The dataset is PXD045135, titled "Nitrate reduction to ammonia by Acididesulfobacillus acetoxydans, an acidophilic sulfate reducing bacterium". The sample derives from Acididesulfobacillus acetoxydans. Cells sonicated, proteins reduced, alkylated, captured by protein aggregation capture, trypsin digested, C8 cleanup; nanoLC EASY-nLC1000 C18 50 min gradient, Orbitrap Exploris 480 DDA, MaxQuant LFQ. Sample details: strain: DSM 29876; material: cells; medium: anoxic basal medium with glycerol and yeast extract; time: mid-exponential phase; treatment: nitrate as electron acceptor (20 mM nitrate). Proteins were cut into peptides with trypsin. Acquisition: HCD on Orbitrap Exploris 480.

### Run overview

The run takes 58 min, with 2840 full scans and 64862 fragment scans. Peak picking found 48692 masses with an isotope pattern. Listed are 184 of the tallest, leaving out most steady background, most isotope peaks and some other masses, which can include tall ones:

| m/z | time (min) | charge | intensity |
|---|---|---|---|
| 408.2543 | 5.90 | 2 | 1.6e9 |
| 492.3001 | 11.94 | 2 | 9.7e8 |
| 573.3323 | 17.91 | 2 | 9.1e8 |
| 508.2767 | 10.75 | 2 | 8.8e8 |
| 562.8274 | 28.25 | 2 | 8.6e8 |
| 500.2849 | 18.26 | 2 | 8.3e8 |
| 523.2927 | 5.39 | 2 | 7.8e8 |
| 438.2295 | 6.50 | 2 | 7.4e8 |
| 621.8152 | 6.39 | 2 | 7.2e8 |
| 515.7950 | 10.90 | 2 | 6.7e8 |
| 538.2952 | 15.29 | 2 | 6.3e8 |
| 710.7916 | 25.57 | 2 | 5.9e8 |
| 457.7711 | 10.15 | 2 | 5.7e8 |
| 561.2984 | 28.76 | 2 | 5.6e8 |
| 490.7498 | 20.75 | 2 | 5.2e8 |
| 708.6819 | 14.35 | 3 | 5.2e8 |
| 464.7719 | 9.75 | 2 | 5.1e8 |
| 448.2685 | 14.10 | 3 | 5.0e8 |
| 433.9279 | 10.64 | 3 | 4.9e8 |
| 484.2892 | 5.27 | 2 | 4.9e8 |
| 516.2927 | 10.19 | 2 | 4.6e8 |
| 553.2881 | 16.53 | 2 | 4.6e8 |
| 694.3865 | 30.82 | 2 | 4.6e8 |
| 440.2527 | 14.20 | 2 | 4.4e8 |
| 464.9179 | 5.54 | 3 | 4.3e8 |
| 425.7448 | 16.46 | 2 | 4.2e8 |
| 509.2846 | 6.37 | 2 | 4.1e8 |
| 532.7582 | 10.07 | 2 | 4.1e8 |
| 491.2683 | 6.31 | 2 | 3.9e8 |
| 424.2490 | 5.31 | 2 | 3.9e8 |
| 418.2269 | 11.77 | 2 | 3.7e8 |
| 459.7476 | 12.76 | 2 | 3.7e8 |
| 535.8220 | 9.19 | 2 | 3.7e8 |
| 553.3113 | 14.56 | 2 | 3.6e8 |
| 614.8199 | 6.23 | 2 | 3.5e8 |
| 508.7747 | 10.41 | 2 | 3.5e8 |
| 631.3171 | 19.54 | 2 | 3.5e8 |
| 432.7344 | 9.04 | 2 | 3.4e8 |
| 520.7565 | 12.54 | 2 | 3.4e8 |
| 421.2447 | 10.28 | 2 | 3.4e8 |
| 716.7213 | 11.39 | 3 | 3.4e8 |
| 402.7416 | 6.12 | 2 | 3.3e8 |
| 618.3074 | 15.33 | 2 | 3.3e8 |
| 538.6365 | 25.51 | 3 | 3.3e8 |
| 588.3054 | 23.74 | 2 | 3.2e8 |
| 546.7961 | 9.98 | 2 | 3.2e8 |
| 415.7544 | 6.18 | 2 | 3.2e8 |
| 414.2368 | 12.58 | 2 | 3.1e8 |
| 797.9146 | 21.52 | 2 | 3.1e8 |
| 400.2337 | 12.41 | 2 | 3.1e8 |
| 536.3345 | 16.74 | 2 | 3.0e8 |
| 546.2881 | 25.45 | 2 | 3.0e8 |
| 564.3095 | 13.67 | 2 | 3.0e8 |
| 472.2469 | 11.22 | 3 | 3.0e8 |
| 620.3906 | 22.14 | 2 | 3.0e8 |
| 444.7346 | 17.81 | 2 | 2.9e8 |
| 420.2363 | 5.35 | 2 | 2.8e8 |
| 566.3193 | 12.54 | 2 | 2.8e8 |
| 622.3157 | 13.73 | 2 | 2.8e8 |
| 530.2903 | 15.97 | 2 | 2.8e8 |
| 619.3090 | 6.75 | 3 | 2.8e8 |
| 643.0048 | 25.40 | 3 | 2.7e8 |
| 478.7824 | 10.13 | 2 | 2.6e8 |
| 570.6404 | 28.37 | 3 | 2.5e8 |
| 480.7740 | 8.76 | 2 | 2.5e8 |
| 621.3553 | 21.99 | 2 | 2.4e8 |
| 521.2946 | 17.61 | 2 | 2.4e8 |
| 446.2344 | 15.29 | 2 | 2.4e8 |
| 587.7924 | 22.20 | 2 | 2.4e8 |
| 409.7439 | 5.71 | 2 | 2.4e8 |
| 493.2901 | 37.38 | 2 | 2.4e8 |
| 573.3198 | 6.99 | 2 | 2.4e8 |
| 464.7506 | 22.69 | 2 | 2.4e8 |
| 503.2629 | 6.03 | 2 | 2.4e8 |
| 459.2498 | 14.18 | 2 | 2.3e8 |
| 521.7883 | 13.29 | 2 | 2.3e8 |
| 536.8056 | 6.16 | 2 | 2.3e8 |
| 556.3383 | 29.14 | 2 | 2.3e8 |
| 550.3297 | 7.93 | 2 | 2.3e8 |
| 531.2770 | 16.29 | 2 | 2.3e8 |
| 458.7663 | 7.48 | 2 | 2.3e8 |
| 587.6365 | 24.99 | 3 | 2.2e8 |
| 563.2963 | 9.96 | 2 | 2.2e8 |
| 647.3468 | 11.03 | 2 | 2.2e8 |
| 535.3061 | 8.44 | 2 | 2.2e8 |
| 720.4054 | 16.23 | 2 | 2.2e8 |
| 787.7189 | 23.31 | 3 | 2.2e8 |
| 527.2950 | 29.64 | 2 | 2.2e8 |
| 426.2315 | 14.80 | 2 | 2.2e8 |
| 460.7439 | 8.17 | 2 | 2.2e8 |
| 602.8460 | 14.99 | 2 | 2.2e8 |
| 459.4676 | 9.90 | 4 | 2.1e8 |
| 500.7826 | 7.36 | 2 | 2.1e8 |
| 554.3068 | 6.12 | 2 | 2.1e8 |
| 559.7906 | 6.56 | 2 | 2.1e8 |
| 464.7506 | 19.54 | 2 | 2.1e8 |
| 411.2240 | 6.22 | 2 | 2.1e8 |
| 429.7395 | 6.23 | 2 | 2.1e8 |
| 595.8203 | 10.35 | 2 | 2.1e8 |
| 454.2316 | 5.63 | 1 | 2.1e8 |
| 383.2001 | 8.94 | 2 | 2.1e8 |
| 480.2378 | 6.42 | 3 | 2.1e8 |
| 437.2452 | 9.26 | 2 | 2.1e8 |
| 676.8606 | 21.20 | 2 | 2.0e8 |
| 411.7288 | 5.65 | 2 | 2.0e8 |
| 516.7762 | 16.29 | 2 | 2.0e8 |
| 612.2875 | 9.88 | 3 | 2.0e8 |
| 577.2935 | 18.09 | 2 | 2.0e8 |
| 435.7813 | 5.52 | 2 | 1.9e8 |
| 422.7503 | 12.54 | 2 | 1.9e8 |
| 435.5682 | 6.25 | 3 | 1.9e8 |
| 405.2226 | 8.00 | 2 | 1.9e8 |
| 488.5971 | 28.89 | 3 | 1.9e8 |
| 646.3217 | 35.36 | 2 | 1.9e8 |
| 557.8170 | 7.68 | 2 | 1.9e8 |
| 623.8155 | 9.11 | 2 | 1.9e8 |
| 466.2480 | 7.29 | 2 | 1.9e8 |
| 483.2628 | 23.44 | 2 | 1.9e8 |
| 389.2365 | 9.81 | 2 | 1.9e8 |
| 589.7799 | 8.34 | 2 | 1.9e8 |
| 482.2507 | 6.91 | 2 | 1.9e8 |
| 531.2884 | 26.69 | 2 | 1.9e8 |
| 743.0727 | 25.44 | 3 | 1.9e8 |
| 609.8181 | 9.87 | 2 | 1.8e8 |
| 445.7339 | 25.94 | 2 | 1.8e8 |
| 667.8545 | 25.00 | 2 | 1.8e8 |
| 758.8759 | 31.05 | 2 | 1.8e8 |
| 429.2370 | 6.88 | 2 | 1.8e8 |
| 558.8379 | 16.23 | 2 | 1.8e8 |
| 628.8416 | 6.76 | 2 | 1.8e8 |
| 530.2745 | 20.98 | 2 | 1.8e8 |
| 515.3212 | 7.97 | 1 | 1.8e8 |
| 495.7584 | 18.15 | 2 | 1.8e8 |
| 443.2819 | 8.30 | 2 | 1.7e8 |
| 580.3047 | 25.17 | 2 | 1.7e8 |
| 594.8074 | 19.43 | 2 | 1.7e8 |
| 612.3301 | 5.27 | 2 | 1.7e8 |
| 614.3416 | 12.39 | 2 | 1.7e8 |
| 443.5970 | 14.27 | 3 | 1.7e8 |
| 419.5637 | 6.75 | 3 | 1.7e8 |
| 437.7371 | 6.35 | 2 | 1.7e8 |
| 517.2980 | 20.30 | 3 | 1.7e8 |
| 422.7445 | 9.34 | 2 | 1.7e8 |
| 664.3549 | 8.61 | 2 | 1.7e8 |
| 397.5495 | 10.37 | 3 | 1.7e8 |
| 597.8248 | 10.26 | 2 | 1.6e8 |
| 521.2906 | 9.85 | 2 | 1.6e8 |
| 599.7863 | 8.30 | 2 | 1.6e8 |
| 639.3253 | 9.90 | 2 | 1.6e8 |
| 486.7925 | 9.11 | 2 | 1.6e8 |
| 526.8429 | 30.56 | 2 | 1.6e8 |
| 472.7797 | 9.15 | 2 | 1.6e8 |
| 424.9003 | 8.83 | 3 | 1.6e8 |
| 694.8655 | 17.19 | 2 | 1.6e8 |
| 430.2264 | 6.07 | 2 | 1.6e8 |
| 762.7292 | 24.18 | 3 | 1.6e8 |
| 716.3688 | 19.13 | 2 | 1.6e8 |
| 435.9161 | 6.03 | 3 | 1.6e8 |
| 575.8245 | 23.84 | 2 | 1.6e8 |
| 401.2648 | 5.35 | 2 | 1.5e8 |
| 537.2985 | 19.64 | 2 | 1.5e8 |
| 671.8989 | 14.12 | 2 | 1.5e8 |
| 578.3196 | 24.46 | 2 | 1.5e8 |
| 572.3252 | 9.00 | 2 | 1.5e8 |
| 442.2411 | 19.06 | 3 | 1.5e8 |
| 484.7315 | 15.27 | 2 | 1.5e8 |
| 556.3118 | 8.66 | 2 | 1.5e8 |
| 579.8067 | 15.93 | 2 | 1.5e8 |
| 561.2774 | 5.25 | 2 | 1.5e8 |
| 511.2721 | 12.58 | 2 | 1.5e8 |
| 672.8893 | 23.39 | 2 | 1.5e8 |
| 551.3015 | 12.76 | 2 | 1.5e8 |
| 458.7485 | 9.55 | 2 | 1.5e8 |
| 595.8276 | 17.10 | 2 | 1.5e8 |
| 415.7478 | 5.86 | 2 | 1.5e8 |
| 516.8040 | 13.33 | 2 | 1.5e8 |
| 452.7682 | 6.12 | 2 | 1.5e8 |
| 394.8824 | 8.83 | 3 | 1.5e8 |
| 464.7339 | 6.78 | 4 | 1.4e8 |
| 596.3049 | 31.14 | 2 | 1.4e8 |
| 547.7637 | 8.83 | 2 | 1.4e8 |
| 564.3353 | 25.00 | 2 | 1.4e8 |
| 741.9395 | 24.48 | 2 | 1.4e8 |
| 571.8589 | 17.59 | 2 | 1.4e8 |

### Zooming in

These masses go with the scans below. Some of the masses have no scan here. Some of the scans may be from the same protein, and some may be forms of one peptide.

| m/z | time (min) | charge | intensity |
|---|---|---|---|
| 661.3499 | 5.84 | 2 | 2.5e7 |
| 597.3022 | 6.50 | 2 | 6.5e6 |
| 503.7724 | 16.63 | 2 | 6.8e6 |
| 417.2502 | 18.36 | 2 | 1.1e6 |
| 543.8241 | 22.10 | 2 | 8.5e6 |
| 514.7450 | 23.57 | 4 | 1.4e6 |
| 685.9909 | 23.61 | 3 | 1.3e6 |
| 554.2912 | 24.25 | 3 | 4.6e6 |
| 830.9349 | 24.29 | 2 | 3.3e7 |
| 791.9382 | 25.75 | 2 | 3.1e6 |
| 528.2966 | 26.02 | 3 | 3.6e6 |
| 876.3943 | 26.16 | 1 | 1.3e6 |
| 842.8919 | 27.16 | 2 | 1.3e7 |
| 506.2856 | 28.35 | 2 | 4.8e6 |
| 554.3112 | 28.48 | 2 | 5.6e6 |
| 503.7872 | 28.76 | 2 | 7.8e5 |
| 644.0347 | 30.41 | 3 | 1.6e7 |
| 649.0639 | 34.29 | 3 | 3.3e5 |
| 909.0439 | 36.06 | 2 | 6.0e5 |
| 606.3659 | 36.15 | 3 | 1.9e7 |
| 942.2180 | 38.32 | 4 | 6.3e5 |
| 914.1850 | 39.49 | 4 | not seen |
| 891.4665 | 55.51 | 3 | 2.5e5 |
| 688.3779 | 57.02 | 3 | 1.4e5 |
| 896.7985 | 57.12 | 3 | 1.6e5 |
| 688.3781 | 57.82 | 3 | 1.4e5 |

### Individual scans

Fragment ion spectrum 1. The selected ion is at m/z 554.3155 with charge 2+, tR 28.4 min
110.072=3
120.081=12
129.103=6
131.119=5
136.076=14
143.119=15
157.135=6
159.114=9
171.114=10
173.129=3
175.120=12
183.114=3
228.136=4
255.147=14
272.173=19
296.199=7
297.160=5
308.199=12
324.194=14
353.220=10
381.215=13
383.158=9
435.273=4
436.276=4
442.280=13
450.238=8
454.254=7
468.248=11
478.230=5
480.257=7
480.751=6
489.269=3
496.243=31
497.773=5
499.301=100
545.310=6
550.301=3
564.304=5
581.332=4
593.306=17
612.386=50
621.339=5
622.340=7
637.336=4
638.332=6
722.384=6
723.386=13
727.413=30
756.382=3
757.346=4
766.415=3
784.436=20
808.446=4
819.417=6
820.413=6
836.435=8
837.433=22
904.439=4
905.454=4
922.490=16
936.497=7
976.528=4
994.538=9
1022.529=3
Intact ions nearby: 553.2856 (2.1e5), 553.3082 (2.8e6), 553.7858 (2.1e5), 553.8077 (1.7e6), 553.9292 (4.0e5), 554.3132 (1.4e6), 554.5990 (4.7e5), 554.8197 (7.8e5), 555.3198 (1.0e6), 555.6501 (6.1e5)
Annotation:
* 143.12 = int. LG-CO
* 171.11 = int. LG
* 175.12 = y1
* 183.11 = a2
* 228.14 = int. IGG
* 255.15 = y2-NH3
* 272.17 = y2
* 296.20 = a3
* 324.19 = b3
* 353.22 = a4
* 381.22 = b4
* 383.16 = int. N(-nh3)LGD
* 442.28 = y4
* 468.25 = a5
* 478.23 = b5-H2O
* 496.24 = b5
* 497.77 = y10++
* 499.30 = y5
* 545.31 = p-H2O++
* 612.39 = y6
* 727.41 = y7
* 784.44 = y8
* 976.53 = y10-H2O
* 994.54 = y10
Ranking: {"LN(-nh3)LGDIGGIPR": "60%", "another sequence or form": "40%"}
Protein: Hydroxylamine reductase (hcp, A0A8S0W699), if the peptide is right

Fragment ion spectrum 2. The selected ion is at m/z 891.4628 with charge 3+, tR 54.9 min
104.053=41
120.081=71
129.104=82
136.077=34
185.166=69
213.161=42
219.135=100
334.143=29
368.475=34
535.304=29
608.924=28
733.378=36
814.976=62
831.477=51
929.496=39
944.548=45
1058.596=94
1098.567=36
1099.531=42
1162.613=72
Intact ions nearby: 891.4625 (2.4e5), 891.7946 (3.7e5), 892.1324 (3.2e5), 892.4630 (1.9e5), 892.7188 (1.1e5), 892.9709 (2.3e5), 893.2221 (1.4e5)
Annotation:
* 104.05 = M immonium
* 120.08 = F immonium
* 185.17 = a2
* 213.16 = b2
* 219.14 = y2
* 831.48 = b7
* 944.55 = b8
* 1058.60 = b10
* 1099.53 = y9
Ranking: {"VLVEKFDIGGISSVEDDLKMFMTV": "90%"}
Protein: Hydroxylamine reductase (hcp, A0A8S0W699)

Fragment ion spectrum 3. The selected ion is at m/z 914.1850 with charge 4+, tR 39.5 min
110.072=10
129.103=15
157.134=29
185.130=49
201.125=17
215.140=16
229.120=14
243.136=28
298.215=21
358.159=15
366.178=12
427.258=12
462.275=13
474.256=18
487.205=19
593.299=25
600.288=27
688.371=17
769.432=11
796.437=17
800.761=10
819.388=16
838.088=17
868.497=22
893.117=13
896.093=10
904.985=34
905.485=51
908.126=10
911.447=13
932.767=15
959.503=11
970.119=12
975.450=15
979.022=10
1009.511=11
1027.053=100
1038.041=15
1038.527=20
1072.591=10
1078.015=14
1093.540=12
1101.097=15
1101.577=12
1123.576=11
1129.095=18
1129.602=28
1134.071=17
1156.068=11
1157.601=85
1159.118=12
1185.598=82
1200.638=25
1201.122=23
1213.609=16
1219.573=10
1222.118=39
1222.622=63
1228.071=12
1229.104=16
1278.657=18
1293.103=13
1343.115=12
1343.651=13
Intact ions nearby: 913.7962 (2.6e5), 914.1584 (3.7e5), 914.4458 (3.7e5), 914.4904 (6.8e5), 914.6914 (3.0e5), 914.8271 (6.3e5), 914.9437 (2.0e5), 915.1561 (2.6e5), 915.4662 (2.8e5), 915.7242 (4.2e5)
Annotation:
* 110.07 = H immonium
* 129.10 = y1-H2O
* 201.13 = a2
* 229.12 = b2
* 358.16 = b3
* 462.28 = y4
* 487.21 = b4
* 600.29 = b5
* 1078.02 = y18++
* 1093.54 = y9
* 1156.07 = y20++
* 1219.57 = y22-NH3++
* 1228.07 = y22++
* 1343.12 = y24++
* 1343.65 = b12
Ranking: {"DLEELLQQTEGSGVDVYTHGEM(ox)LPAHYYPAFK": "90%"}
Protein: Hydroxylamine reductase (hcp, A0A8S0W699)
Likely co-fragmented peptide: ALLEGGFPFPEGLKVPEYPANLPER (3+, m/z 914.16): b2 185.13, b3 298.22, b4 427.26, b7 688.37, y7 796.44, y8 959.50, y10 1185.60

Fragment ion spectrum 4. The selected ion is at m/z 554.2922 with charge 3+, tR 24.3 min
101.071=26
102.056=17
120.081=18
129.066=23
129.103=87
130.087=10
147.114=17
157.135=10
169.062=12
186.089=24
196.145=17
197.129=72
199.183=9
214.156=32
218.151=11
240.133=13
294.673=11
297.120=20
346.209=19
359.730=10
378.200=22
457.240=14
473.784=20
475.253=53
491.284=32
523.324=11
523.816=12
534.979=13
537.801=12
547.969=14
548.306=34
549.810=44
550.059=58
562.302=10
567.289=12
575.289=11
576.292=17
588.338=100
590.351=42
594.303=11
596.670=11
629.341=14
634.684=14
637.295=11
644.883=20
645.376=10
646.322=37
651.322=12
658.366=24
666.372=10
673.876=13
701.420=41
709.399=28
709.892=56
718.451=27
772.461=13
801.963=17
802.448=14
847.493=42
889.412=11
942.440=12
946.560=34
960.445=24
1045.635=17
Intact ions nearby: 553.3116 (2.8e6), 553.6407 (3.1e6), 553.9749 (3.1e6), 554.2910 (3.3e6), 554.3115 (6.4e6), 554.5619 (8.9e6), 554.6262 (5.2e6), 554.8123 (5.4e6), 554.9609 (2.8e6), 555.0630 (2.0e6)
Annotation:
* 101.07 = Q immonium
* 102.06 = a1
* 120.08 = F immonium
* 129.10 = y1-H2O
* 130.09 = y1-NH3
* 147.11 = y1
* 169.06 = b2-H2O
* 218.15 = y2
* 294.67 = y5++
* 297.12 = b3-H2O
* 346.21 = y3
* 457.24 = y4-H2O
* 475.25 = y4
* 575.29 = int. PKDFS
* 588.34 = y5
* 637.30 = b6-H2O
* 646.32 = int. PKDFSA
* 673.88 = y12++
* 701.42 = y6
* 772.46 = y7
* 889.41 = b8
* 942.44 = b9-H2O
* 960.45 = b9
Ranking: {"EGQPKDFSAIIEQAK": "99%"}
Protein: Hydroxylamine reductase (hcp, A0A8S0W699)
Likely co-fragmented peptide: QIANNAGKEGSVVVEKVLSSGK (4+, m/z 554.31): y4 378.20, y5 491.28, y6 590.35, y7 718.45, y8 847.49, y9 946.56, y10 1045.64

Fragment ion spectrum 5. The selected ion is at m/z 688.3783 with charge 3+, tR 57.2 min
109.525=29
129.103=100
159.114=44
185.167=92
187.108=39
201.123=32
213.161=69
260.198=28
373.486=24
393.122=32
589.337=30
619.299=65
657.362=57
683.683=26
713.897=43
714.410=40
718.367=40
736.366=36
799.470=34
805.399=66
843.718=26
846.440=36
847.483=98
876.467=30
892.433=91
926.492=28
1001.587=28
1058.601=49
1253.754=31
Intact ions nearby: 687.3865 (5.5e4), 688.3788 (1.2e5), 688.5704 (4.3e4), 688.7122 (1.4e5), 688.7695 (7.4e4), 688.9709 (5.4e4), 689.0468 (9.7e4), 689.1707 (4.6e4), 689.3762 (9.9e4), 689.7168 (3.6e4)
Annotation:
* 129.10 = y1-H2O
* 159.11 = int. SV-CO
* 185.17 = a2
* 187.11 = int. SV
* 201.12 = int. IS
* 213.16 = b2
* 260.20 = y2
* 619.30 = y5
* 718.37 = y6
* 805.40 = y7
* 892.43 = y8
* 1001.59 = b9
* 1058.60 = b10
Ranking: {"VLVEKFDIGGISSVEDDLK": "90%"}
Protein: Hydroxylamine reductase (hcp, A0A8S0W699)

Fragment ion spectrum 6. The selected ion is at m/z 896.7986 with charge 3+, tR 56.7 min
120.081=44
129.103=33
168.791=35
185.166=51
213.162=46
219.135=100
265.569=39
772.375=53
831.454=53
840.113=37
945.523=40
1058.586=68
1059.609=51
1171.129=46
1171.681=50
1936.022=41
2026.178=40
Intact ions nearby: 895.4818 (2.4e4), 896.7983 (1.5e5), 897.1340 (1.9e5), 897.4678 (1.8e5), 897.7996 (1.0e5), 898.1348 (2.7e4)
Against scan 2, this peptide measures about 16.01 Da heavier. The peaks in common include scan 2's b2, b10 and y2.
Annotation:
* 120.08 = F immonium
* 185.17 = a2
* 213.16 = b2
* 219.14 = y2
* 772.38 = y6
* 831.45 = b7
* 1058.59 = b10
* 1171.68 = b11
Ranking: {"VLVEKFDIGGISSVEDDLKMFM(ox)TV": "50%", "VLVEKFDIGGISSVEDDLKM(ox)FMTV": "40%"}
Protein: Hydroxylamine reductase (hcp, A0A8S0W699)

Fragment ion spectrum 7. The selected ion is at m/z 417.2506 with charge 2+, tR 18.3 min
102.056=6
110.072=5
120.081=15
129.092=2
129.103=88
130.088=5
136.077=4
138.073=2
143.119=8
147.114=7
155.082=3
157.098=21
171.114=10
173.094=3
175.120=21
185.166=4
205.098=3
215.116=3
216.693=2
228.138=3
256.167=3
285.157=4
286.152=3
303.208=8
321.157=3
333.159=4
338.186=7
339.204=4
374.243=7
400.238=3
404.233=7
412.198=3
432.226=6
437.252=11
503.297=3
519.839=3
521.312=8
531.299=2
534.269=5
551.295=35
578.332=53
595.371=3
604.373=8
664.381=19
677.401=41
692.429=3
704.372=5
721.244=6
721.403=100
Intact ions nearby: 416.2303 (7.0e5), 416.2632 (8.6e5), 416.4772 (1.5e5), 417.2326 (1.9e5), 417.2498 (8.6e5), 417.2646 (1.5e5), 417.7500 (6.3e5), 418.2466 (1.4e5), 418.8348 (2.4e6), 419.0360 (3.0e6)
Annotation:
* 120.08 = F immonium
* 129.10 = a2
* 130.09 = y1-NH3
* 147.11 = y1
* 157.10 = b2
* 205.10 = int. GF
* 228.14 = int. AGV
* 256.17 = b3
* 303.21 = y3
* 333.16 = int. GFAG
* 339.20 = y7++
* 374.24 = y4
* 521.31 = y5
* 531.30 = b6
* 578.33 = y6
* 677.40 = y7
Ranking: {"GVVGFAGVK": "99%"}
Protein: Hydroxylamine reductase (hcp, A0A8S0W699)

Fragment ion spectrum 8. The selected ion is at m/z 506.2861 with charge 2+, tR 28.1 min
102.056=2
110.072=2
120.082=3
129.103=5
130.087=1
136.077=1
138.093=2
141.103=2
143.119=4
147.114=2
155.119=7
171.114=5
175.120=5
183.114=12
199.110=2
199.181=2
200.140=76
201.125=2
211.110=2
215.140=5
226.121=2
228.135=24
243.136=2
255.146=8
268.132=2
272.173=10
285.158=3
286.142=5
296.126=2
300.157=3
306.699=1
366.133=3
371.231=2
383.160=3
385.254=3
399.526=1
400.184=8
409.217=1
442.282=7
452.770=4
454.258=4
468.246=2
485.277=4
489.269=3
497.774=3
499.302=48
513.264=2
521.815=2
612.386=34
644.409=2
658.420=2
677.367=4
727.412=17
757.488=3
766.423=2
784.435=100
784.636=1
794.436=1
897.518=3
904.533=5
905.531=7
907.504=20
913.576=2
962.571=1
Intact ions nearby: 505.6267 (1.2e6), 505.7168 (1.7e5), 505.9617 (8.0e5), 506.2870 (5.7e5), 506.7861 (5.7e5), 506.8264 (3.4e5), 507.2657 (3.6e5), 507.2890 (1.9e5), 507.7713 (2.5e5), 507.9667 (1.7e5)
Annotation:
* 143.12 = int. LG-CO
* 171.11 = int. LG
* 175.12 = y1
* 200.14 = a2
* 211.11 = b2-NH3
* 228.14 = b2
* 255.15 = y2-NH3
* 268.13 = b3-NH3
* 272.17 = y2
* 285.16 = b3
* 286.14 = int. LGD
* 306.70 = y6++
* 383.16 = b4-NH3
* 385.25 = y3
* 400.18 = b4
* 442.28 = y4
* 485.28 = a5
* 497.77 = p-NH3++
* 499.30 = y5
* 513.26 = b5
* 612.39 = y6
* 727.41 = y7
* 766.42 = y8-H2O
* 784.44 = y8
* 897.52 = y9
Ranking: {"NLGDIGGIPR": "99%"}
Protein: Hydroxylamine reductase (hcp, A0A8S0W699)

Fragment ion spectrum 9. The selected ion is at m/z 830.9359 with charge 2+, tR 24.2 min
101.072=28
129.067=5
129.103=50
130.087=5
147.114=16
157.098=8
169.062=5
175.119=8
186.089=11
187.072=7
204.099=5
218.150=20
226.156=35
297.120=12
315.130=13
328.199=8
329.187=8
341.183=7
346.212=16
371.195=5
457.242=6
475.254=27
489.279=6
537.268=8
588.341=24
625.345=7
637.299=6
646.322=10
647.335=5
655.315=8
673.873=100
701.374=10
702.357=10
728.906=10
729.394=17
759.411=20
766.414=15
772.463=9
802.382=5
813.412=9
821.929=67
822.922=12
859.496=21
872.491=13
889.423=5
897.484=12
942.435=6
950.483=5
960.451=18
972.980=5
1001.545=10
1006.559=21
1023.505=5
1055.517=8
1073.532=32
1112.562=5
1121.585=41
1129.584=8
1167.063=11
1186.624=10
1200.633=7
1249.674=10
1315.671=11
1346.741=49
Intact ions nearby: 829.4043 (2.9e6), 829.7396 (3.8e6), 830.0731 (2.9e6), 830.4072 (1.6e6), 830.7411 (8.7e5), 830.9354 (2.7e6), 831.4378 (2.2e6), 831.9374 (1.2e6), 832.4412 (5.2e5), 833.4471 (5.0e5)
The same neutral mass as scan 4, in a different charge state and at about the same time. Recurring here: scan 4's b9, y1, y2, y3, y4, y5, y7 and y12++.
Annotation:
* 101.07 = Q immonium
* 129.10 = y1-H2O
* 130.09 = y1-NH3
* 147.11 = y1
* 169.06 = b2-H2O
* 186.09 = int. GQ
* 187.07 = b2
* 218.15 = y2
* 226.16 = int. PK
* 297.12 = b3-H2O
* 315.13 = b3
* 328.20 = y3-H2O
* 329.19 = y3-NH3
* 341.18 = int. PKD
* 346.21 = y3
* 371.20 = int. IEQ
* 457.24 = y4-H2O
* 475.25 = y4
* 537.27 = b10++
* 588.34 = y5
* 625.35 = y11++
* 637.30 = b6-H2O
* 646.32 = int. PKDFSA
* 655.32 = b6
* 673.87 = y12++
* 728.91 = y13-H2O++
* 729.39 = y13-NH3++
* 766.41 = y14++
* 772.46 = y7
* 802.38 = b7
* 821.93 = p-H2O++
* 859.50 = y8
* 889.42 = b8
* 942.44 = b9-H2O
* 960.45 = b9
* 1006.56 = y9
* 1055.52 = b10-H2O
* 1073.53 = b10
* 1121.59 = y10
* 1186.62 = b11
* 1249.67 = y11
* 1315.67 = b12
* 1346.74 = y12
Ranking: {"EGQPKDFSAIIEQAK": "99%"}
Protein: Hydroxylamine reductase (hcp, A0A8S0W699)

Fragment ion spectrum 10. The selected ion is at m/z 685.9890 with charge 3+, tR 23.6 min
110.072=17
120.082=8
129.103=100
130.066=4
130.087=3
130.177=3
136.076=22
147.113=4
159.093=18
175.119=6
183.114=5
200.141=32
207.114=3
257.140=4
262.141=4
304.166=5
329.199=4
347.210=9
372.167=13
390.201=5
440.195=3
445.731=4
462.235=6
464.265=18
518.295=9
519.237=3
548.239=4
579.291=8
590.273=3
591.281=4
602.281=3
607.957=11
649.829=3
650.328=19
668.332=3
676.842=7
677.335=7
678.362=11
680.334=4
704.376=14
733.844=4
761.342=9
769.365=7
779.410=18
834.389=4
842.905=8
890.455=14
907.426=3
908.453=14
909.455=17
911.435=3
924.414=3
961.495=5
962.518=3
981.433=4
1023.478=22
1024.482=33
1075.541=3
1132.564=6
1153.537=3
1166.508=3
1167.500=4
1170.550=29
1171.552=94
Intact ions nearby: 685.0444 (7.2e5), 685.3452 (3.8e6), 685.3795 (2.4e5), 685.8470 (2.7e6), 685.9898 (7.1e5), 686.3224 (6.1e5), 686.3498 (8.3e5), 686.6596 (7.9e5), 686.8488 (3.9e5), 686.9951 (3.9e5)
Annotation:
* 110.07 = H immonium
* 120.08 = F immonium
* 129.10 = y1-H2O
* 130.09 = y1-NH3
* 136.08 = Y immonium
* 147.11 = y1
* 159.09 = W immonium
* 207.11 = a2
* 262.14 = y2
* 372.17 = b3
* 390.20 = y3
* 445.73 = y6++
* 518.30 = y4
* 519.24 = b4
* 548.24 = b10++
* 590.27 = b5
* 607.96 = y15+++
* 704.38 = y5
* 733.84 = y12++
* 761.34 = b7
* 769.37 = y13++
* 834.39 = y14-NH3++
* 842.91 = y14++
* 890.46 = y6
* 911.44 = y15++
* 924.41 = b8
* 961.50 = y7
* 981.43 = b9
* 1075.54 = y8
* 1132.56 = y9
* 1166.51 = b11
Ranking: {"YAHFAGNYGNAWWKQDK": "99%"}
Protein: Hydroxylamine reductase (hcp, A0A8S0W699)
Likely co-fragmented peptide: AKFDETVDAAFR (2+, m/z 685.34): y1 175.12, b2 200.14, b3 347.21, b4 462.24, y4 464.27, y5 579.29, b5 591.28, y6 678.36, y7 779.41, y8 908.45, y9 1023.48, y10 1170.55

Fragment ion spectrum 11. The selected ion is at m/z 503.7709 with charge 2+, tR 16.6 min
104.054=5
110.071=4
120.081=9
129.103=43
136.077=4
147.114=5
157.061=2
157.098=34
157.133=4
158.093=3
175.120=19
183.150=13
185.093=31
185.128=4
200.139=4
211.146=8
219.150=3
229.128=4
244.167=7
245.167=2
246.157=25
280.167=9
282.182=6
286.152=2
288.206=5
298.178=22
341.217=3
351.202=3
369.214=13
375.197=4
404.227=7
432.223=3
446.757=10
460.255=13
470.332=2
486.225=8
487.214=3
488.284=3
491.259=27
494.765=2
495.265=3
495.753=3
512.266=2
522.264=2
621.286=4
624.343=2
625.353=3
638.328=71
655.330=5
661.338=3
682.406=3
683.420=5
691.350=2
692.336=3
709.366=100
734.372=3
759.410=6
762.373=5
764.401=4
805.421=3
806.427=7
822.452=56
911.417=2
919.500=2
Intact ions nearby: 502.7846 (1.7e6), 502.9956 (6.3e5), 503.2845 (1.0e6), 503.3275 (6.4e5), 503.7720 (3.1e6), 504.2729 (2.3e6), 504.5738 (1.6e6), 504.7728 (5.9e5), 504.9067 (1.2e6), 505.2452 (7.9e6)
Annotation:
* 120.08 = F immonium
* 157.10 = a2
* 157.13 = int. LA-CO
* 158.09 = y1-NH3
* 175.12 = y1
* 183.15 = int. PL-CO
* 185.09 = b2
* 185.13 = int. LA
* 211.15 = int. PL
* 280.17 = b3-H2O
* 282.18 = int. PLA
* 286.15 = y2-NH3
* 298.18 = b3
* 351.20 = b4-H2O
* 369.21 = b4
* 404.23 = y3
* 460.26 = y8++
* 491.26 = y4
* 494.77 = p-H2O++
* 495.27 = p-H2O++ isotope
* 638.33 = y5
* 691.35 = y6-H2O
* 692.34 = y6-NH3
* 709.37 = y6
* 805.42 = y7-NH3
* 822.45 = y7
* 919.50 = y8
Ranking: {"SPLAFSTQR": "99%"}
Protein: N-acetylmuramoyl-L-alanine amidase (DEACI_2792, A0A8S0X612)

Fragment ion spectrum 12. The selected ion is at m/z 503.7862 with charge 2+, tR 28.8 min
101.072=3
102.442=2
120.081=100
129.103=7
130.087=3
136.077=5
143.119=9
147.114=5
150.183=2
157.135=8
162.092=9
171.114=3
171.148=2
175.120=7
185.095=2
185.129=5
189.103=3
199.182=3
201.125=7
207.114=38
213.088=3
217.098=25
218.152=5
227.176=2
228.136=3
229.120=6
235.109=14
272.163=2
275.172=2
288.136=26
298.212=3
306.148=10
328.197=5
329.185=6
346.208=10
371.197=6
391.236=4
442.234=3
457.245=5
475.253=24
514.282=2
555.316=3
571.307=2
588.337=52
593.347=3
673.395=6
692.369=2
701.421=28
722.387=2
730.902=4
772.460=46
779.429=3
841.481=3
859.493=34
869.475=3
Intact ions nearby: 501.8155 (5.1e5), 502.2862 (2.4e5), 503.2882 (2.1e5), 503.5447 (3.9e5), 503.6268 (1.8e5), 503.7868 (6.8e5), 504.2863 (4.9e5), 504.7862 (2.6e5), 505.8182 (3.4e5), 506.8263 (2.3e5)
Relative to scan 4, the neutral mass is about 654.30 Da lighter. Shared peaks include that scan's y1, y2, y3, y4, y5, y6 and y7. Moved by the same mass: scan 4's b8 to 235.11 (b2 here), b9 to 306.15 (b3 here).
Annotation:
* 101.07 = Q immonium
* 120.08 = F immonium
* 129.10 = y1-H2O
* 130.09 = y1-NH3
* 147.11 = y1
* 157.14 = int. AI-CO
* 185.13 = int. AI
* 199.18 = int. II-CO
* 201.13 = y2-NH3
* 207.11 = a2
* 217.10 = b2-H2O
* 218.15 = y2
* 227.18 = int. II
* 235.11 = b2
* 272.16 = int. SAI
* 288.14 = b3-H2O
* 298.21 = int. AII
* 306.15 = b3
* 328.20 = y3-H2O
* 329.19 = y3-NH3
* 346.21 = y3
* 371.20 = int. IEQ
* 442.23 = int. IEQA
* 457.25 = y4-H2O
* 475.25 = y4
* 571.31 = y5-NH3
* 588.34 = y5
* 701.42 = y6
* 772.46 = y7
* 841.48 = y8-H2O
* 859.49 = y8
Ranking: {"FSAIIEQAK": "99%"}
Protein: Hydroxylamine reductase (hcp, A0A8S0W699)

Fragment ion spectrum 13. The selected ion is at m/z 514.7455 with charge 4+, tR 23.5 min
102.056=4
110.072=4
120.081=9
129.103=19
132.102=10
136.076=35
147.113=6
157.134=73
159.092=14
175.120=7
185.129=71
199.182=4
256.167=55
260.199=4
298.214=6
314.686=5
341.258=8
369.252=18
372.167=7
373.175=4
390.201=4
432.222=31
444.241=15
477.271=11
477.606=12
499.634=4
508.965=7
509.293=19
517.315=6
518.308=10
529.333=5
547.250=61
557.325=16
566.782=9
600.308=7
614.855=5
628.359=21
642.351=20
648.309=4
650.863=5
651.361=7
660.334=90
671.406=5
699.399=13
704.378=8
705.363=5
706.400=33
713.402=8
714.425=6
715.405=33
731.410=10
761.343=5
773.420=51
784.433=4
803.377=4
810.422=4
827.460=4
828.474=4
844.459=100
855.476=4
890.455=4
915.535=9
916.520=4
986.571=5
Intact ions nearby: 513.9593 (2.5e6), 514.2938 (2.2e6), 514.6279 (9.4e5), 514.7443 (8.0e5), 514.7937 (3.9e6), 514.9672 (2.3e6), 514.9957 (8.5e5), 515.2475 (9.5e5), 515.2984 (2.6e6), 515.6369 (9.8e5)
Same neutral mass as scan 10, in a different charge state and at about the same time. Recurring here: that scan's b3, b7, y1, y3, y5 and y6.
Annotation:
* 110.07 = H immonium
* 120.08 = F immonium
* 129.10 = y1-H2O
* 136.08 = Y immonium
* 147.11 = y1
* 159.09 = W immonium
* 372.17 = b3
* 373.18 = y3-NH3
* 390.20 = y3
* 566.78 = y9++
* 648.31 = y10++
* 704.38 = y5
* 761.34 = b7
* 890.46 = y6
Ranking: {"YAHFAGNYGNAWWKQDK": "90%"}
Protein: Hydroxylamine reductase (hcp, A0A8S0W699)
Likely co-fragmented peptide: ALALLDGAER (2+, m/z 514.79): y1 175.12, b2 185.13, b3 256.17, b4 369.25, y4 432.22, y5 547.25, y6 660.33, y7 773.42, y8 844.46

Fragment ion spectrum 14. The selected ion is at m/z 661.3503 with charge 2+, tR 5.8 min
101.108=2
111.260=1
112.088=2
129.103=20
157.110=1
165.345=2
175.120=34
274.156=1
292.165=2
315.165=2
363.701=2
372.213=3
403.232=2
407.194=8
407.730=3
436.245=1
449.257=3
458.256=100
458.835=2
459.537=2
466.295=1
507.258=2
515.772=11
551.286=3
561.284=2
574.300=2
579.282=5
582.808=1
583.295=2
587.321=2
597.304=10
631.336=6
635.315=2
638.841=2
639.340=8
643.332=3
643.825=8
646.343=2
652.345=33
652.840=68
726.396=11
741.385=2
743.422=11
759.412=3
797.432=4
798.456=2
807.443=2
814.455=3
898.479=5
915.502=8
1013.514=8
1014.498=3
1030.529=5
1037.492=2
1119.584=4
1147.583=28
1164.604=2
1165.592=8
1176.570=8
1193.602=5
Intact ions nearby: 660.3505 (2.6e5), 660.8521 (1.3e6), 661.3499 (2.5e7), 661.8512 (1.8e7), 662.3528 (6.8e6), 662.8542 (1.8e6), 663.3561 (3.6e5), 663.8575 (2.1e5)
Annotation:
* 101.11 = a1
* 112.09 = R-NH3 immonium
* 157.11 = y1-H2O
* 175.12 = y1
* 274.16 = b2-H2O
* 292.17 = b2
* 363.70 = y6-NH3++
* 372.21 = y6++
* 403.23 = y3
* 407.19 = b3
* 407.73 = y7++
* 449.26 = y8-H2O++
* 458.26 = y8++
* 507.26 = y9-NH3++
* 515.77 = y9++
* 551.29 = a5
* 574.30 = b10++
* 579.28 = b5
* 597.30 = y10++
* 652.35 = p-H2O++
* 652.84 = p-NH3++
* 726.40 = y6-NH3
* 743.42 = y6
* 797.43 = y7-NH3
* 814.46 = y7
* 898.48 = y8-NH3
* 915.50 = y8
* 1013.51 = y9-NH3
* 1030.53 = y9
* 1119.58 = a10
* 1147.58 = b10
* 1176.57 = y10-NH3
* 1193.60 = y10
Ranking: {"KYDTAPSRVER": "99%"}
Protein: Stage 0 sporulation protein A homolog (DEACI_1839, A0A8S0XBF9)

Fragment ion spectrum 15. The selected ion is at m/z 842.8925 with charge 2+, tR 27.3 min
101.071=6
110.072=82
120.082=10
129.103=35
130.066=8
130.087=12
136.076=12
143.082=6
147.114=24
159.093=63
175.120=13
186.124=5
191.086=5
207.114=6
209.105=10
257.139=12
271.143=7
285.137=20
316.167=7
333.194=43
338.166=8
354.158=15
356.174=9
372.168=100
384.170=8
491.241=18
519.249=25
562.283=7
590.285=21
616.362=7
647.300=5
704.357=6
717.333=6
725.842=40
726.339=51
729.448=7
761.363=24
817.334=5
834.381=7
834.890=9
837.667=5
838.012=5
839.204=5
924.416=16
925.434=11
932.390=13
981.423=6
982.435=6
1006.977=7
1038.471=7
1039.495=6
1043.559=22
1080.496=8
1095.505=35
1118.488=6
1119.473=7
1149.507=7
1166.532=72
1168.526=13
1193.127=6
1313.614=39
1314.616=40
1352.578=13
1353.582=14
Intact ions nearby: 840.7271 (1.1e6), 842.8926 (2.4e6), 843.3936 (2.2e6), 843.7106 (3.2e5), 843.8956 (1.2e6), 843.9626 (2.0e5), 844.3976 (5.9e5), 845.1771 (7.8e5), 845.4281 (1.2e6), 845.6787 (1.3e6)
Against scan 10, the neutral mass is about 371.17 Da lighter. The peaks in common include that scan's b3, b5, b8, b9 and y1. Moved by the same mass, divided by the ion's charge: that scan's y5 to 333.19 (y2 here), y8 to 704.36 (y5 here), y15++ to 725.84 (y12++ here).
Annotation:
* 110.07 = H immonium
* 120.08 = F immonium
* 129.10 = y1-H2O
* 130.09 = y1-NH3
* 136.08 = Y immonium
* 147.11 = y1
* 159.09 = W immonium
* 207.11 = a2
* 209.11 = int. AH
* 257.14 = int. HF-CO
* 285.14 = int. HF
* 316.17 = y2-NH3
* 333.19 = y2
* 354.16 = b3-H2O
* 356.17 = int. AHF
* 372.17 = b3
* 562.28 = a5
* 590.29 = b5
* 647.30 = b6
* 704.36 = y5
* 717.33 = y12-NH3++
* 725.84 = y12++
* 726.34 = y12++ isotope
* 761.36 = y6
* 834.38 = p-NH3++
* 834.89 = p-NH3++ isotope
* 924.42 = b8
* 981.42 = b9
* 982.44 = b9 isotope
* 1038.47 = y8
* 1095.51 = y9
* 1149.51 = y10-NH3
* 1166.53 = y10
* 1313.61 = y11
* 1314.62 = y11 isotope
* 1352.58 = b12
* 1353.58 = b12 isotope
Ranking: {"YAHFAGNYGNAWWK": "99%"}
Protein: Hydroxylamine reductase (hcp, A0A8S0W699)

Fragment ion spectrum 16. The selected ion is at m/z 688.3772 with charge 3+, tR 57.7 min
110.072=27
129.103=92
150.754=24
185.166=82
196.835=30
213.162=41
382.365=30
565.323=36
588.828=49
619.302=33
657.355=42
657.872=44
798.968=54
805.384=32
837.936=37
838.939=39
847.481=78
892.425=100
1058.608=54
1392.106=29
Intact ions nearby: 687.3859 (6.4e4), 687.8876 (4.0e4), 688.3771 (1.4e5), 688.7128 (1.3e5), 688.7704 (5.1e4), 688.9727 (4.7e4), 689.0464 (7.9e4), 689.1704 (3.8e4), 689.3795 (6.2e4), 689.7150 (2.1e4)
The same precursor as scan 5. The peaks in common include scan 5's b2, b10, y5, y7 and y8.
Annotation:
* 129.10 = y1-H2O
* 185.17 = a2
* 213.16 = b2
* 619.30 = y5
* 805.38 = y7
* 892.43 = y8
* 1058.61 = b10
Ranking: {"VLVEKFDIGGISSVEDDLK": "90%"}
Protein: Hydroxylamine reductase (hcp, A0A8S0W699)

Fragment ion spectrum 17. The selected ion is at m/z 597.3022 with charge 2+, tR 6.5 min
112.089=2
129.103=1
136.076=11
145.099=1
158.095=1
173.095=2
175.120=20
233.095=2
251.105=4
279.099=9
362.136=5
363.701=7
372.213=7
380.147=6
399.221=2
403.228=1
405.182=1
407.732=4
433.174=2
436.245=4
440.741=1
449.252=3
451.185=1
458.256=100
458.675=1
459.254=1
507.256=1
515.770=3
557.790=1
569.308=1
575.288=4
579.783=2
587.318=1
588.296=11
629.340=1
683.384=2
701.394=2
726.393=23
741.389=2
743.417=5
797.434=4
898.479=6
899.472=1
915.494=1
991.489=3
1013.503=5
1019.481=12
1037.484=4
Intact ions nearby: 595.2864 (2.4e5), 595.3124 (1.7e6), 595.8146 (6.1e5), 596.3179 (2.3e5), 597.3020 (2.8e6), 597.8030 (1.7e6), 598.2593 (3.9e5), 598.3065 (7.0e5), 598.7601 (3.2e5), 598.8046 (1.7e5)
Relative to scan 14, this peptide measures about 128.10 Da lighter. Shared peaks include that scan's y1, y3, y6, y6++, y7++, y8++ and y9++. Moved by the same mass: that scan's b3 to 279.10 (b2 here), b5 to 451.19 (b4 here), b10 to 1019.48 (b9 here).
Annotation:
* 112.09 = R-NH3 immonium
* 136.08 = Y immonium
* 145.10 = int. TA-CO
* 158.10 = y1-NH3
* 173.10 = int. TA
* 175.12 = y1
* 251.11 = a2
* 279.10 = b2
* 362.14 = b3-H2O
* 363.70 = y6-NH3++
* 372.21 = y6++
* 380.15 = b3
* 399.22 = y7-NH3++
* 403.23 = y3
* 407.73 = y7++
* 433.17 = b4-H2O
* 449.25 = y8-H2O++
* 451.19 = b4
* 458.26 = y8++
* 507.26 = y9-NH3++
* 515.77 = y9++
* 569.31 = int. PSRVE
* 588.30 = p-H2O++
* 629.34 = y5-NH3
* 726.39 = y6-NH3
* 743.42 = y6
* 797.43 = y7-NH3
* 898.48 = y8-NH3
* 991.49 = a9
* 1013.50 = y9-NH3
* 1019.48 = b9
Ranking: {"YDTAPSRVER": "99%"}
Protein: Stage 0 sporulation protein A homolog (DEACI_1839, A0A8S0XBF9)

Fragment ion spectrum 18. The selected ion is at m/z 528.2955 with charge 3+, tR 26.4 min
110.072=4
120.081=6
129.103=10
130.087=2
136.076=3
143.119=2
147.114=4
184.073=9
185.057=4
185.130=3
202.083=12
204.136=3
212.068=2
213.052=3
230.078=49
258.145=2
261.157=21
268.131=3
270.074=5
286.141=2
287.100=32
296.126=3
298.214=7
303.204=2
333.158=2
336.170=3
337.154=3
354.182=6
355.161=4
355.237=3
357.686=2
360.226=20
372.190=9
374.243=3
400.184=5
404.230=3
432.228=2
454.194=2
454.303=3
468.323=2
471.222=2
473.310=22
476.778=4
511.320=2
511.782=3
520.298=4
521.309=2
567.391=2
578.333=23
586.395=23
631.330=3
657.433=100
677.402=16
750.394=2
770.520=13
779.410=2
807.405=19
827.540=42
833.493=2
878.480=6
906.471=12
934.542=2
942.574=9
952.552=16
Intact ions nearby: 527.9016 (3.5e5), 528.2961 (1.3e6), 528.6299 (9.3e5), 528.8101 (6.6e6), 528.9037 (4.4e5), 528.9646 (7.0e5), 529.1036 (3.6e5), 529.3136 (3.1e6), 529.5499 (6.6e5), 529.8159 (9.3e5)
Relative to scan 7, this peptide measures about 749.38 Da heavier. Recurring here: that scan's y1, y3, y4, y5, y6 and y7. Moved by the same mass: that scan's b2 to 906.47 (b8 here).
Annotation:
* 120.08 = F immonium
* 129.10 = y1-H2O
* 130.09 = y1-NH3
* 136.08 = Y immonium
* 147.11 = y1
* 258.15 = int. TGV
* 261.16 = y5++
* 303.20 = y3
* 333.16 = int. GFAG
* 374.24 = y4
* 521.31 = y5
* 578.33 = y6
* 677.40 = y7
* 779.41 = a7
* 807.41 = b7
* 833.49 = y9
* 878.48 = a8
* 906.47 = b8
* 934.54 = y10
Ranking: {"DRLYTTGVVGFAGVK": "99%"}
Protein: Hydroxylamine reductase (hcp, A0A8S0W699)
Likely co-fragmented peptide: NDGIAILVGGK (2+, m/z 528.81): y2 204.14, b2 230.08, b3 287.10, y4 360.23, b4 400.18, b5 471.22, y5 473.31, y6 586.40, y7 657.43, y8 770.52, y9 827.54

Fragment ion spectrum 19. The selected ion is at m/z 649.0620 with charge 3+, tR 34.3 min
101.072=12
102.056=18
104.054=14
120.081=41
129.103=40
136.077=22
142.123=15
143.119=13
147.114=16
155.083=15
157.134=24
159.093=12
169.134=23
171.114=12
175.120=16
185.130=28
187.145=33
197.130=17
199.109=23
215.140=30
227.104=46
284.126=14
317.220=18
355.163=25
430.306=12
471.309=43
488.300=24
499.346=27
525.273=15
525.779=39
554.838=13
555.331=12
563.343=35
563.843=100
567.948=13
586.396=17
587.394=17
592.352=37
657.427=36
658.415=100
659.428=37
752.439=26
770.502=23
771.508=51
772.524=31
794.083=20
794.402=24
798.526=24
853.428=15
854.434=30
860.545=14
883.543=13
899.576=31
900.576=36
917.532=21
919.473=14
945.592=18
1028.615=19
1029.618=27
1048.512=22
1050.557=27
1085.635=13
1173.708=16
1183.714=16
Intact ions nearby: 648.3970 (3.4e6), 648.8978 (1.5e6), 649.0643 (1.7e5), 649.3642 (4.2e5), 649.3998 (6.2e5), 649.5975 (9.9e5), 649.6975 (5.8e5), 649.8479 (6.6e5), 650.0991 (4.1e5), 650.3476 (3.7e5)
Annotation:
* 120.08 = F immonium
* 129.10 = y1-H2O
* 147.11 = y1
* 860.55 = b8
* 917.53 = y8
* 1028.62 = b10
* 1085.64 = y10
Ranking: {"KIHLGPTLPAFLSPNVLK": "60%", "another sequence or form": "40%"}
Protein: Hydroxylamine reductase (hcp, A0A8S0W699), if the peptide is right

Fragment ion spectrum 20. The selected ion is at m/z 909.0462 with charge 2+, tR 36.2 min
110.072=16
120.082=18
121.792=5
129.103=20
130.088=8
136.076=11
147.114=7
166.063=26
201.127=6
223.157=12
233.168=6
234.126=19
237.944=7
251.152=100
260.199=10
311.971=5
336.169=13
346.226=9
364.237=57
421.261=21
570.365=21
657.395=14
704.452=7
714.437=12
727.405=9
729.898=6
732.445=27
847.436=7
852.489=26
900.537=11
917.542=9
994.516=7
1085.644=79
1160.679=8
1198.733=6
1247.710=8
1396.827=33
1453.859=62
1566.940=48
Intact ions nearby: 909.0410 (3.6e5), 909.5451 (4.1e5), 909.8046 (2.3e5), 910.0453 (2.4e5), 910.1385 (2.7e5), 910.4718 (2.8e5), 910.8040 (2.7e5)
Annotation:
* 110.07 = H immonium
* 120.08 = F immonium
* 129.10 = y1-H2O
* 130.09 = y1-NH3
* 147.11 = y1
* 201.13 = int. LS
* 223.16 = a2
* 251.15 = b2
* 260.20 = y2
* 346.23 = b3-H2O
* 364.24 = b3
* 421.26 = b4
* 570.37 = y5
* 657.40 = y6
* 704.45 = a7
* 714.44 = b7-H2O
* 732.45 = b7
* 852.49 = y16++
* 900.54 = b9
* 917.54 = y8
* 1085.64 = y10
* 1160.68 = b11
* 1198.73 = y11
* 1247.71 = b12
* 1396.83 = y13
* 1453.86 = y14
* 1566.94 = y15
Ranking: {"IHLGPTLPAFLSPNVLK": "99%"}
Protein: Hydroxylamine reductase (hcp, A0A8S0W699)

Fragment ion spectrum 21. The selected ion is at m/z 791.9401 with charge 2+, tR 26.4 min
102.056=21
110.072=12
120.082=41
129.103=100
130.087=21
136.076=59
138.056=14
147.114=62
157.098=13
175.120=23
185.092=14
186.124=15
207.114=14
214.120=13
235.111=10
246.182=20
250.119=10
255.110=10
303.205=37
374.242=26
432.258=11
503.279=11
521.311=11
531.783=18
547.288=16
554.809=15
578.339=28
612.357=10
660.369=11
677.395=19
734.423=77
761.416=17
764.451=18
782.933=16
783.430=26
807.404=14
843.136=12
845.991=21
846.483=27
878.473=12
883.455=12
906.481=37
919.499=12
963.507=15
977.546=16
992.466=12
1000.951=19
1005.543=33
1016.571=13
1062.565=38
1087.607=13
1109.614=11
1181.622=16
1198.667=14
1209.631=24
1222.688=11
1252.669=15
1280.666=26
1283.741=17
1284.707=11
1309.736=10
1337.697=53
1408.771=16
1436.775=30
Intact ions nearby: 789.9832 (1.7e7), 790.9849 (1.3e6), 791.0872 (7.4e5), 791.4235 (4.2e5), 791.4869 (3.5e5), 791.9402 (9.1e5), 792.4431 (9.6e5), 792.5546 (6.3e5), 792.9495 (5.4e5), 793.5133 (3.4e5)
Same neutral mass as scan 18, at another charge and at about the same time. Shared peaks include that scan's b7, b8, y1, y3, y4, y5, y6 and y7.
Annotation:
* 120.08 = F immonium
* 129.10 = y1-H2O
* 130.09 = y1-NH3
* 136.08 = Y immonium
* 147.11 = y1
* 157.10 = int. GV
* 246.18 = y2
* 255.11 = b2-NH3
* 303.21 = y3
* 374.24 = y4
* 503.28 = b9++
* 521.31 = y5
* 531.78 = b10++
* 578.34 = y6
* 660.37 = y7-NH3
* 677.40 = y7
* 734.42 = y14++
* 782.93 = p-H2O++
* 783.43 = p-NH3++
* 807.40 = b7
* 878.47 = a8
* 906.48 = b8
* 977.55 = a9
* 1005.54 = b9
* 1062.57 = b10
* 1181.62 = y12-NH3
* 1198.67 = y12
* 1209.63 = b11
* 1252.67 = a12
* 1280.67 = b12
* 1337.70 = b13
* 1408.77 = a14
* 1436.78 = b14
Ranking: {"DRLYTTGVVGFAGVK": "99%"}
Protein: Hydroxylamine reductase (hcp, A0A8S0W699)

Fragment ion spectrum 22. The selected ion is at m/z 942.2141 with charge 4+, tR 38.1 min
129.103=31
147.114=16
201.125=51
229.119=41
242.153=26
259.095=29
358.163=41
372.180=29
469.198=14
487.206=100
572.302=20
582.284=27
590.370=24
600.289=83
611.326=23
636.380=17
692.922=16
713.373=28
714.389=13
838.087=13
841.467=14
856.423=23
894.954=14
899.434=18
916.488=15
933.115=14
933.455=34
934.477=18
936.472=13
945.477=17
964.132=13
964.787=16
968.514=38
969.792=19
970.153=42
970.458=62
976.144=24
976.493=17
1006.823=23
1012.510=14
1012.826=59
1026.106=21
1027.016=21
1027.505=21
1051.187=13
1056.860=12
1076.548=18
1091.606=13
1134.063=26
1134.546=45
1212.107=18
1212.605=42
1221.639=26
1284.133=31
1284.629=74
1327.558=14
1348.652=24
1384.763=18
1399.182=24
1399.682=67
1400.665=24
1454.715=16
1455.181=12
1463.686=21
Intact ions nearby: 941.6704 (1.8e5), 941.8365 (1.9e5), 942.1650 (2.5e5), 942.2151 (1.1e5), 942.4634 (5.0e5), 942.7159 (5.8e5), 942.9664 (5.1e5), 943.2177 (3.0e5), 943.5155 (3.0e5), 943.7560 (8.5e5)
Compared with scan 3, this peptide measures about 112.12 Da heavier. The peaks in common include that scan's b2, b3, b4 and b5. Shifted by that mass, divided by the ion's charge: that scan's y18++ to 1134.06 (y19++ here), y20++ to 1212.11 (y21++ here), y22++ to 1284.13 (y23++ here), y24++ to 1399.18 (y25++ here).
Annotation:
* 129.10 = y1-H2O
* 147.11 = y1
* 201.13 = a2
* 229.12 = b2
* 242.15 = int. LQ
* 259.10 = int. EE
* 358.16 = b3
* 372.18 = int. LEE
* 469.20 = b4-H2O
* 487.21 = b4
* 582.28 = b5-H2O
* 590.37 = y5
* 600.29 = b5
* 611.33 = y10++
* 713.37 = b6
* 856.42 = y23+++
* 894.95 = y15++
* 899.43 = y24+++
* 916.49 = y7
* 933.12 = y25+++
* 933.46 = y25+++ isotope
* 936.47 = y16-H2O++
* 945.48 = y16++
* 1027.02 = y17++
* 1076.55 = y18++
* 1134.06 = y19++
* 1212.11 = y21++
* 1212.61 = y21++ isotope
* 1221.64 = y10
* 1284.13 = y23++
* 1284.63 = y23++ isotope
* 1348.65 = y24++
* 1399.18 = y25++
* 1399.68 = y25++ isotope
* 1400.67 = b13
* 1454.72 = y26-NH3++
Ranking: {"DLEELLQQTEGSGVDVYTHGEMLPAHYYPAFKK": "99%"}
Protein: Hydroxylamine reductase (hcp, A0A8S0W699)

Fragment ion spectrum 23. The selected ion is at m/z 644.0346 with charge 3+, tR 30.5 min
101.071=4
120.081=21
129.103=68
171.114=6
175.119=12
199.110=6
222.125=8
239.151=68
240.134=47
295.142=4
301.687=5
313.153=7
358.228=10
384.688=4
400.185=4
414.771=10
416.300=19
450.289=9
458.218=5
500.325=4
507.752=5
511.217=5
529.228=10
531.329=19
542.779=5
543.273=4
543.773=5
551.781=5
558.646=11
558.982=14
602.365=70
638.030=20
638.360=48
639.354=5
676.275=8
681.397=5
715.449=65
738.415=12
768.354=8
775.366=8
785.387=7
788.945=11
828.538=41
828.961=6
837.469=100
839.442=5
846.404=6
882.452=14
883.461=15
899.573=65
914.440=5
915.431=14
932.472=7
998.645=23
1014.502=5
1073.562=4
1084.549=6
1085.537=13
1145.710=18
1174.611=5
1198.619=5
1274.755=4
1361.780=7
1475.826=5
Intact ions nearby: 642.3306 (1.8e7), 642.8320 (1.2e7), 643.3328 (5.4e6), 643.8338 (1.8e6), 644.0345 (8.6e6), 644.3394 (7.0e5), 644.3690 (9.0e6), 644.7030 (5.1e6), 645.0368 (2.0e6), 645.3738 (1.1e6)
Annotation:
* 101.07 = a1
* 120.08 = F immonium
* 171.11 = int. VA
* 175.12 = y1
* 199.11 = int. PT
* 239.15 = b2-H2O
* 240.13 = b2-NH3
* 295.14 = int. PTN-H2O
* 301.69 = y5++
* 313.15 = int. PTN
* 358.23 = y6++
* 400.19 = int. PTNS
* 414.77 = y7++
* 416.30 = y3
* 450.29 = y8++
* 458.22 = b8-NH3++
* 507.75 = b9-NH3++
* 529.23 = int. PTNSE
* 531.33 = y4
* 542.78 = b10-H2O++
* 543.27 = b10-NH3++
* 543.77 = b10-NH3++ isotope
* 551.78 = b10++
* 558.65 = y15+++
* 558.98 = y15+++ isotope
* 602.37 = y5
* 638.03 = p-H2O+++
* 638.36 = p-NH3+++
* 681.40 = y12++
* 715.45 = y6
* 738.42 = y13++
* 768.35 = b7-NH3
* 785.39 = b7
* 788.95 = y14++
* 828.54 = y7
* 828.96 = y15-NH3++
* 837.47 = y15++
* 899.57 = y8
* 914.44 = b8-H2O
* 915.43 = b8-NH3
* 998.65 = y9
* 1014.50 = b9-NH3
* 1084.55 = b10-H2O
* 1085.54 = b10-NH3
* 1145.71 = y10
* 1198.62 = b11-NH3
* 1274.76 = y11
* 1361.78 = y12
* 1475.83 = y13
Ranking: {"QKPTNSEFVALLADKLR": "99%"}
Protein: Stage 0 sporulation protein A homolog (DEACI_1839, A0A8S0XBF9)

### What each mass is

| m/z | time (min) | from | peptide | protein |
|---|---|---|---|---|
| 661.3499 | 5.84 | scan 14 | KYDTAPSRVER | Stage 0 sporulation protein A homolog (A0A8S0XBF9) |
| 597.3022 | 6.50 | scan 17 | YDTAPSRVER | Stage 0 sporulation protein A homolog (A0A8S0XBF9) |
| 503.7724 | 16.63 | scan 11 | SPLAFSTQR | N-acetylmuramoyl-L-alanine amidase (A0A8S0X612) |
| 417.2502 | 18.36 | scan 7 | GVVGFAGVK | hcp |
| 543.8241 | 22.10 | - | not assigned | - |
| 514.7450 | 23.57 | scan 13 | YAHFAGNYGNAWWKQDK | hcp |
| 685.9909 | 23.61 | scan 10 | YAHFAGNYGNAWWKQDK | hcp |
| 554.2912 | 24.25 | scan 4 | EGQPKDFSAIIEQAK | hcp |
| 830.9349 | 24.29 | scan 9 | EGQPKDFSAIIEQAK | hcp |
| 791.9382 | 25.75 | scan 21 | DRLYTTGVVGFAGVK | hcp |
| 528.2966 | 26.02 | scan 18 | DRLYTTGVVGFAGVK | hcp |
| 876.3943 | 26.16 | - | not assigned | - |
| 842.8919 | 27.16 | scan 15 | YAHFAGNYGNAWWK | hcp |
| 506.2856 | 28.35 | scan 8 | NLGDIGGIPR | hcp |
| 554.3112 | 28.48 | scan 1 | LN(-nh3)LGDIGGIPR (uncertain) | hcp, if the peptide is right |
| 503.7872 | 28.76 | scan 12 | FSAIIEQAK | hcp |
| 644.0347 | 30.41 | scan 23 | QKPTNSEFVALLADKLR | Stage 0 sporulation protein A homolog (A0A8S0XBF9) |
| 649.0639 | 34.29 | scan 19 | KIHLGPTLPAFLSPNVLK (uncertain) | hcp, if the peptide is right |
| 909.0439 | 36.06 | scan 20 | IHLGPTLPAFLSPNVLK | hcp |
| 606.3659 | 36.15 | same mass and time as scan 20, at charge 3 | IHLGPTLPAFLSPNVLK | hcp |
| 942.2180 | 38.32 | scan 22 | DLEELLQQTEGSGVDVYTHGEMLPAHYYPAFKK | hcp |
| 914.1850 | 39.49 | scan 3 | DLEELLQQTEGSGVDVYTHGEM(ox)LPAHYYPAFK | hcp |
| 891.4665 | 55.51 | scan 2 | VLVEKFDIGGISSVEDDLKMFMTV | hcp |
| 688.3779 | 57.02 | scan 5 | VLVEKFDIGGISSVEDDLK | hcp |
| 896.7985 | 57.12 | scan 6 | VLVEKFDIGGISSVEDDLKMFM(ox)TV (site uncertain) | hcp |
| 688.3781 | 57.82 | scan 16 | VLVEKFDIGGISSVEDDLK | hcp |

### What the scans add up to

- Scans 2, 3, 4, 5, 6, 7, 8, 9, 10, 12, 13, 15, 16, 18, 20, 21 and 22: 12 peptides of Hydroxylamine reductase (hcp, A0A8S0W699). These scans cover residues 247-296, 321-335, 342-356, 440-449 and 509-549 of its 549 residues. Scans 1 and 19 may belong here too.
- Scans 14, 17 and 23: 3 peptides of Stage 0 sporulation protein A homolog (DEACI_1839, A0A8S0XBF9). These scans cover residues 201-211 and 242-258 of its 264 residues.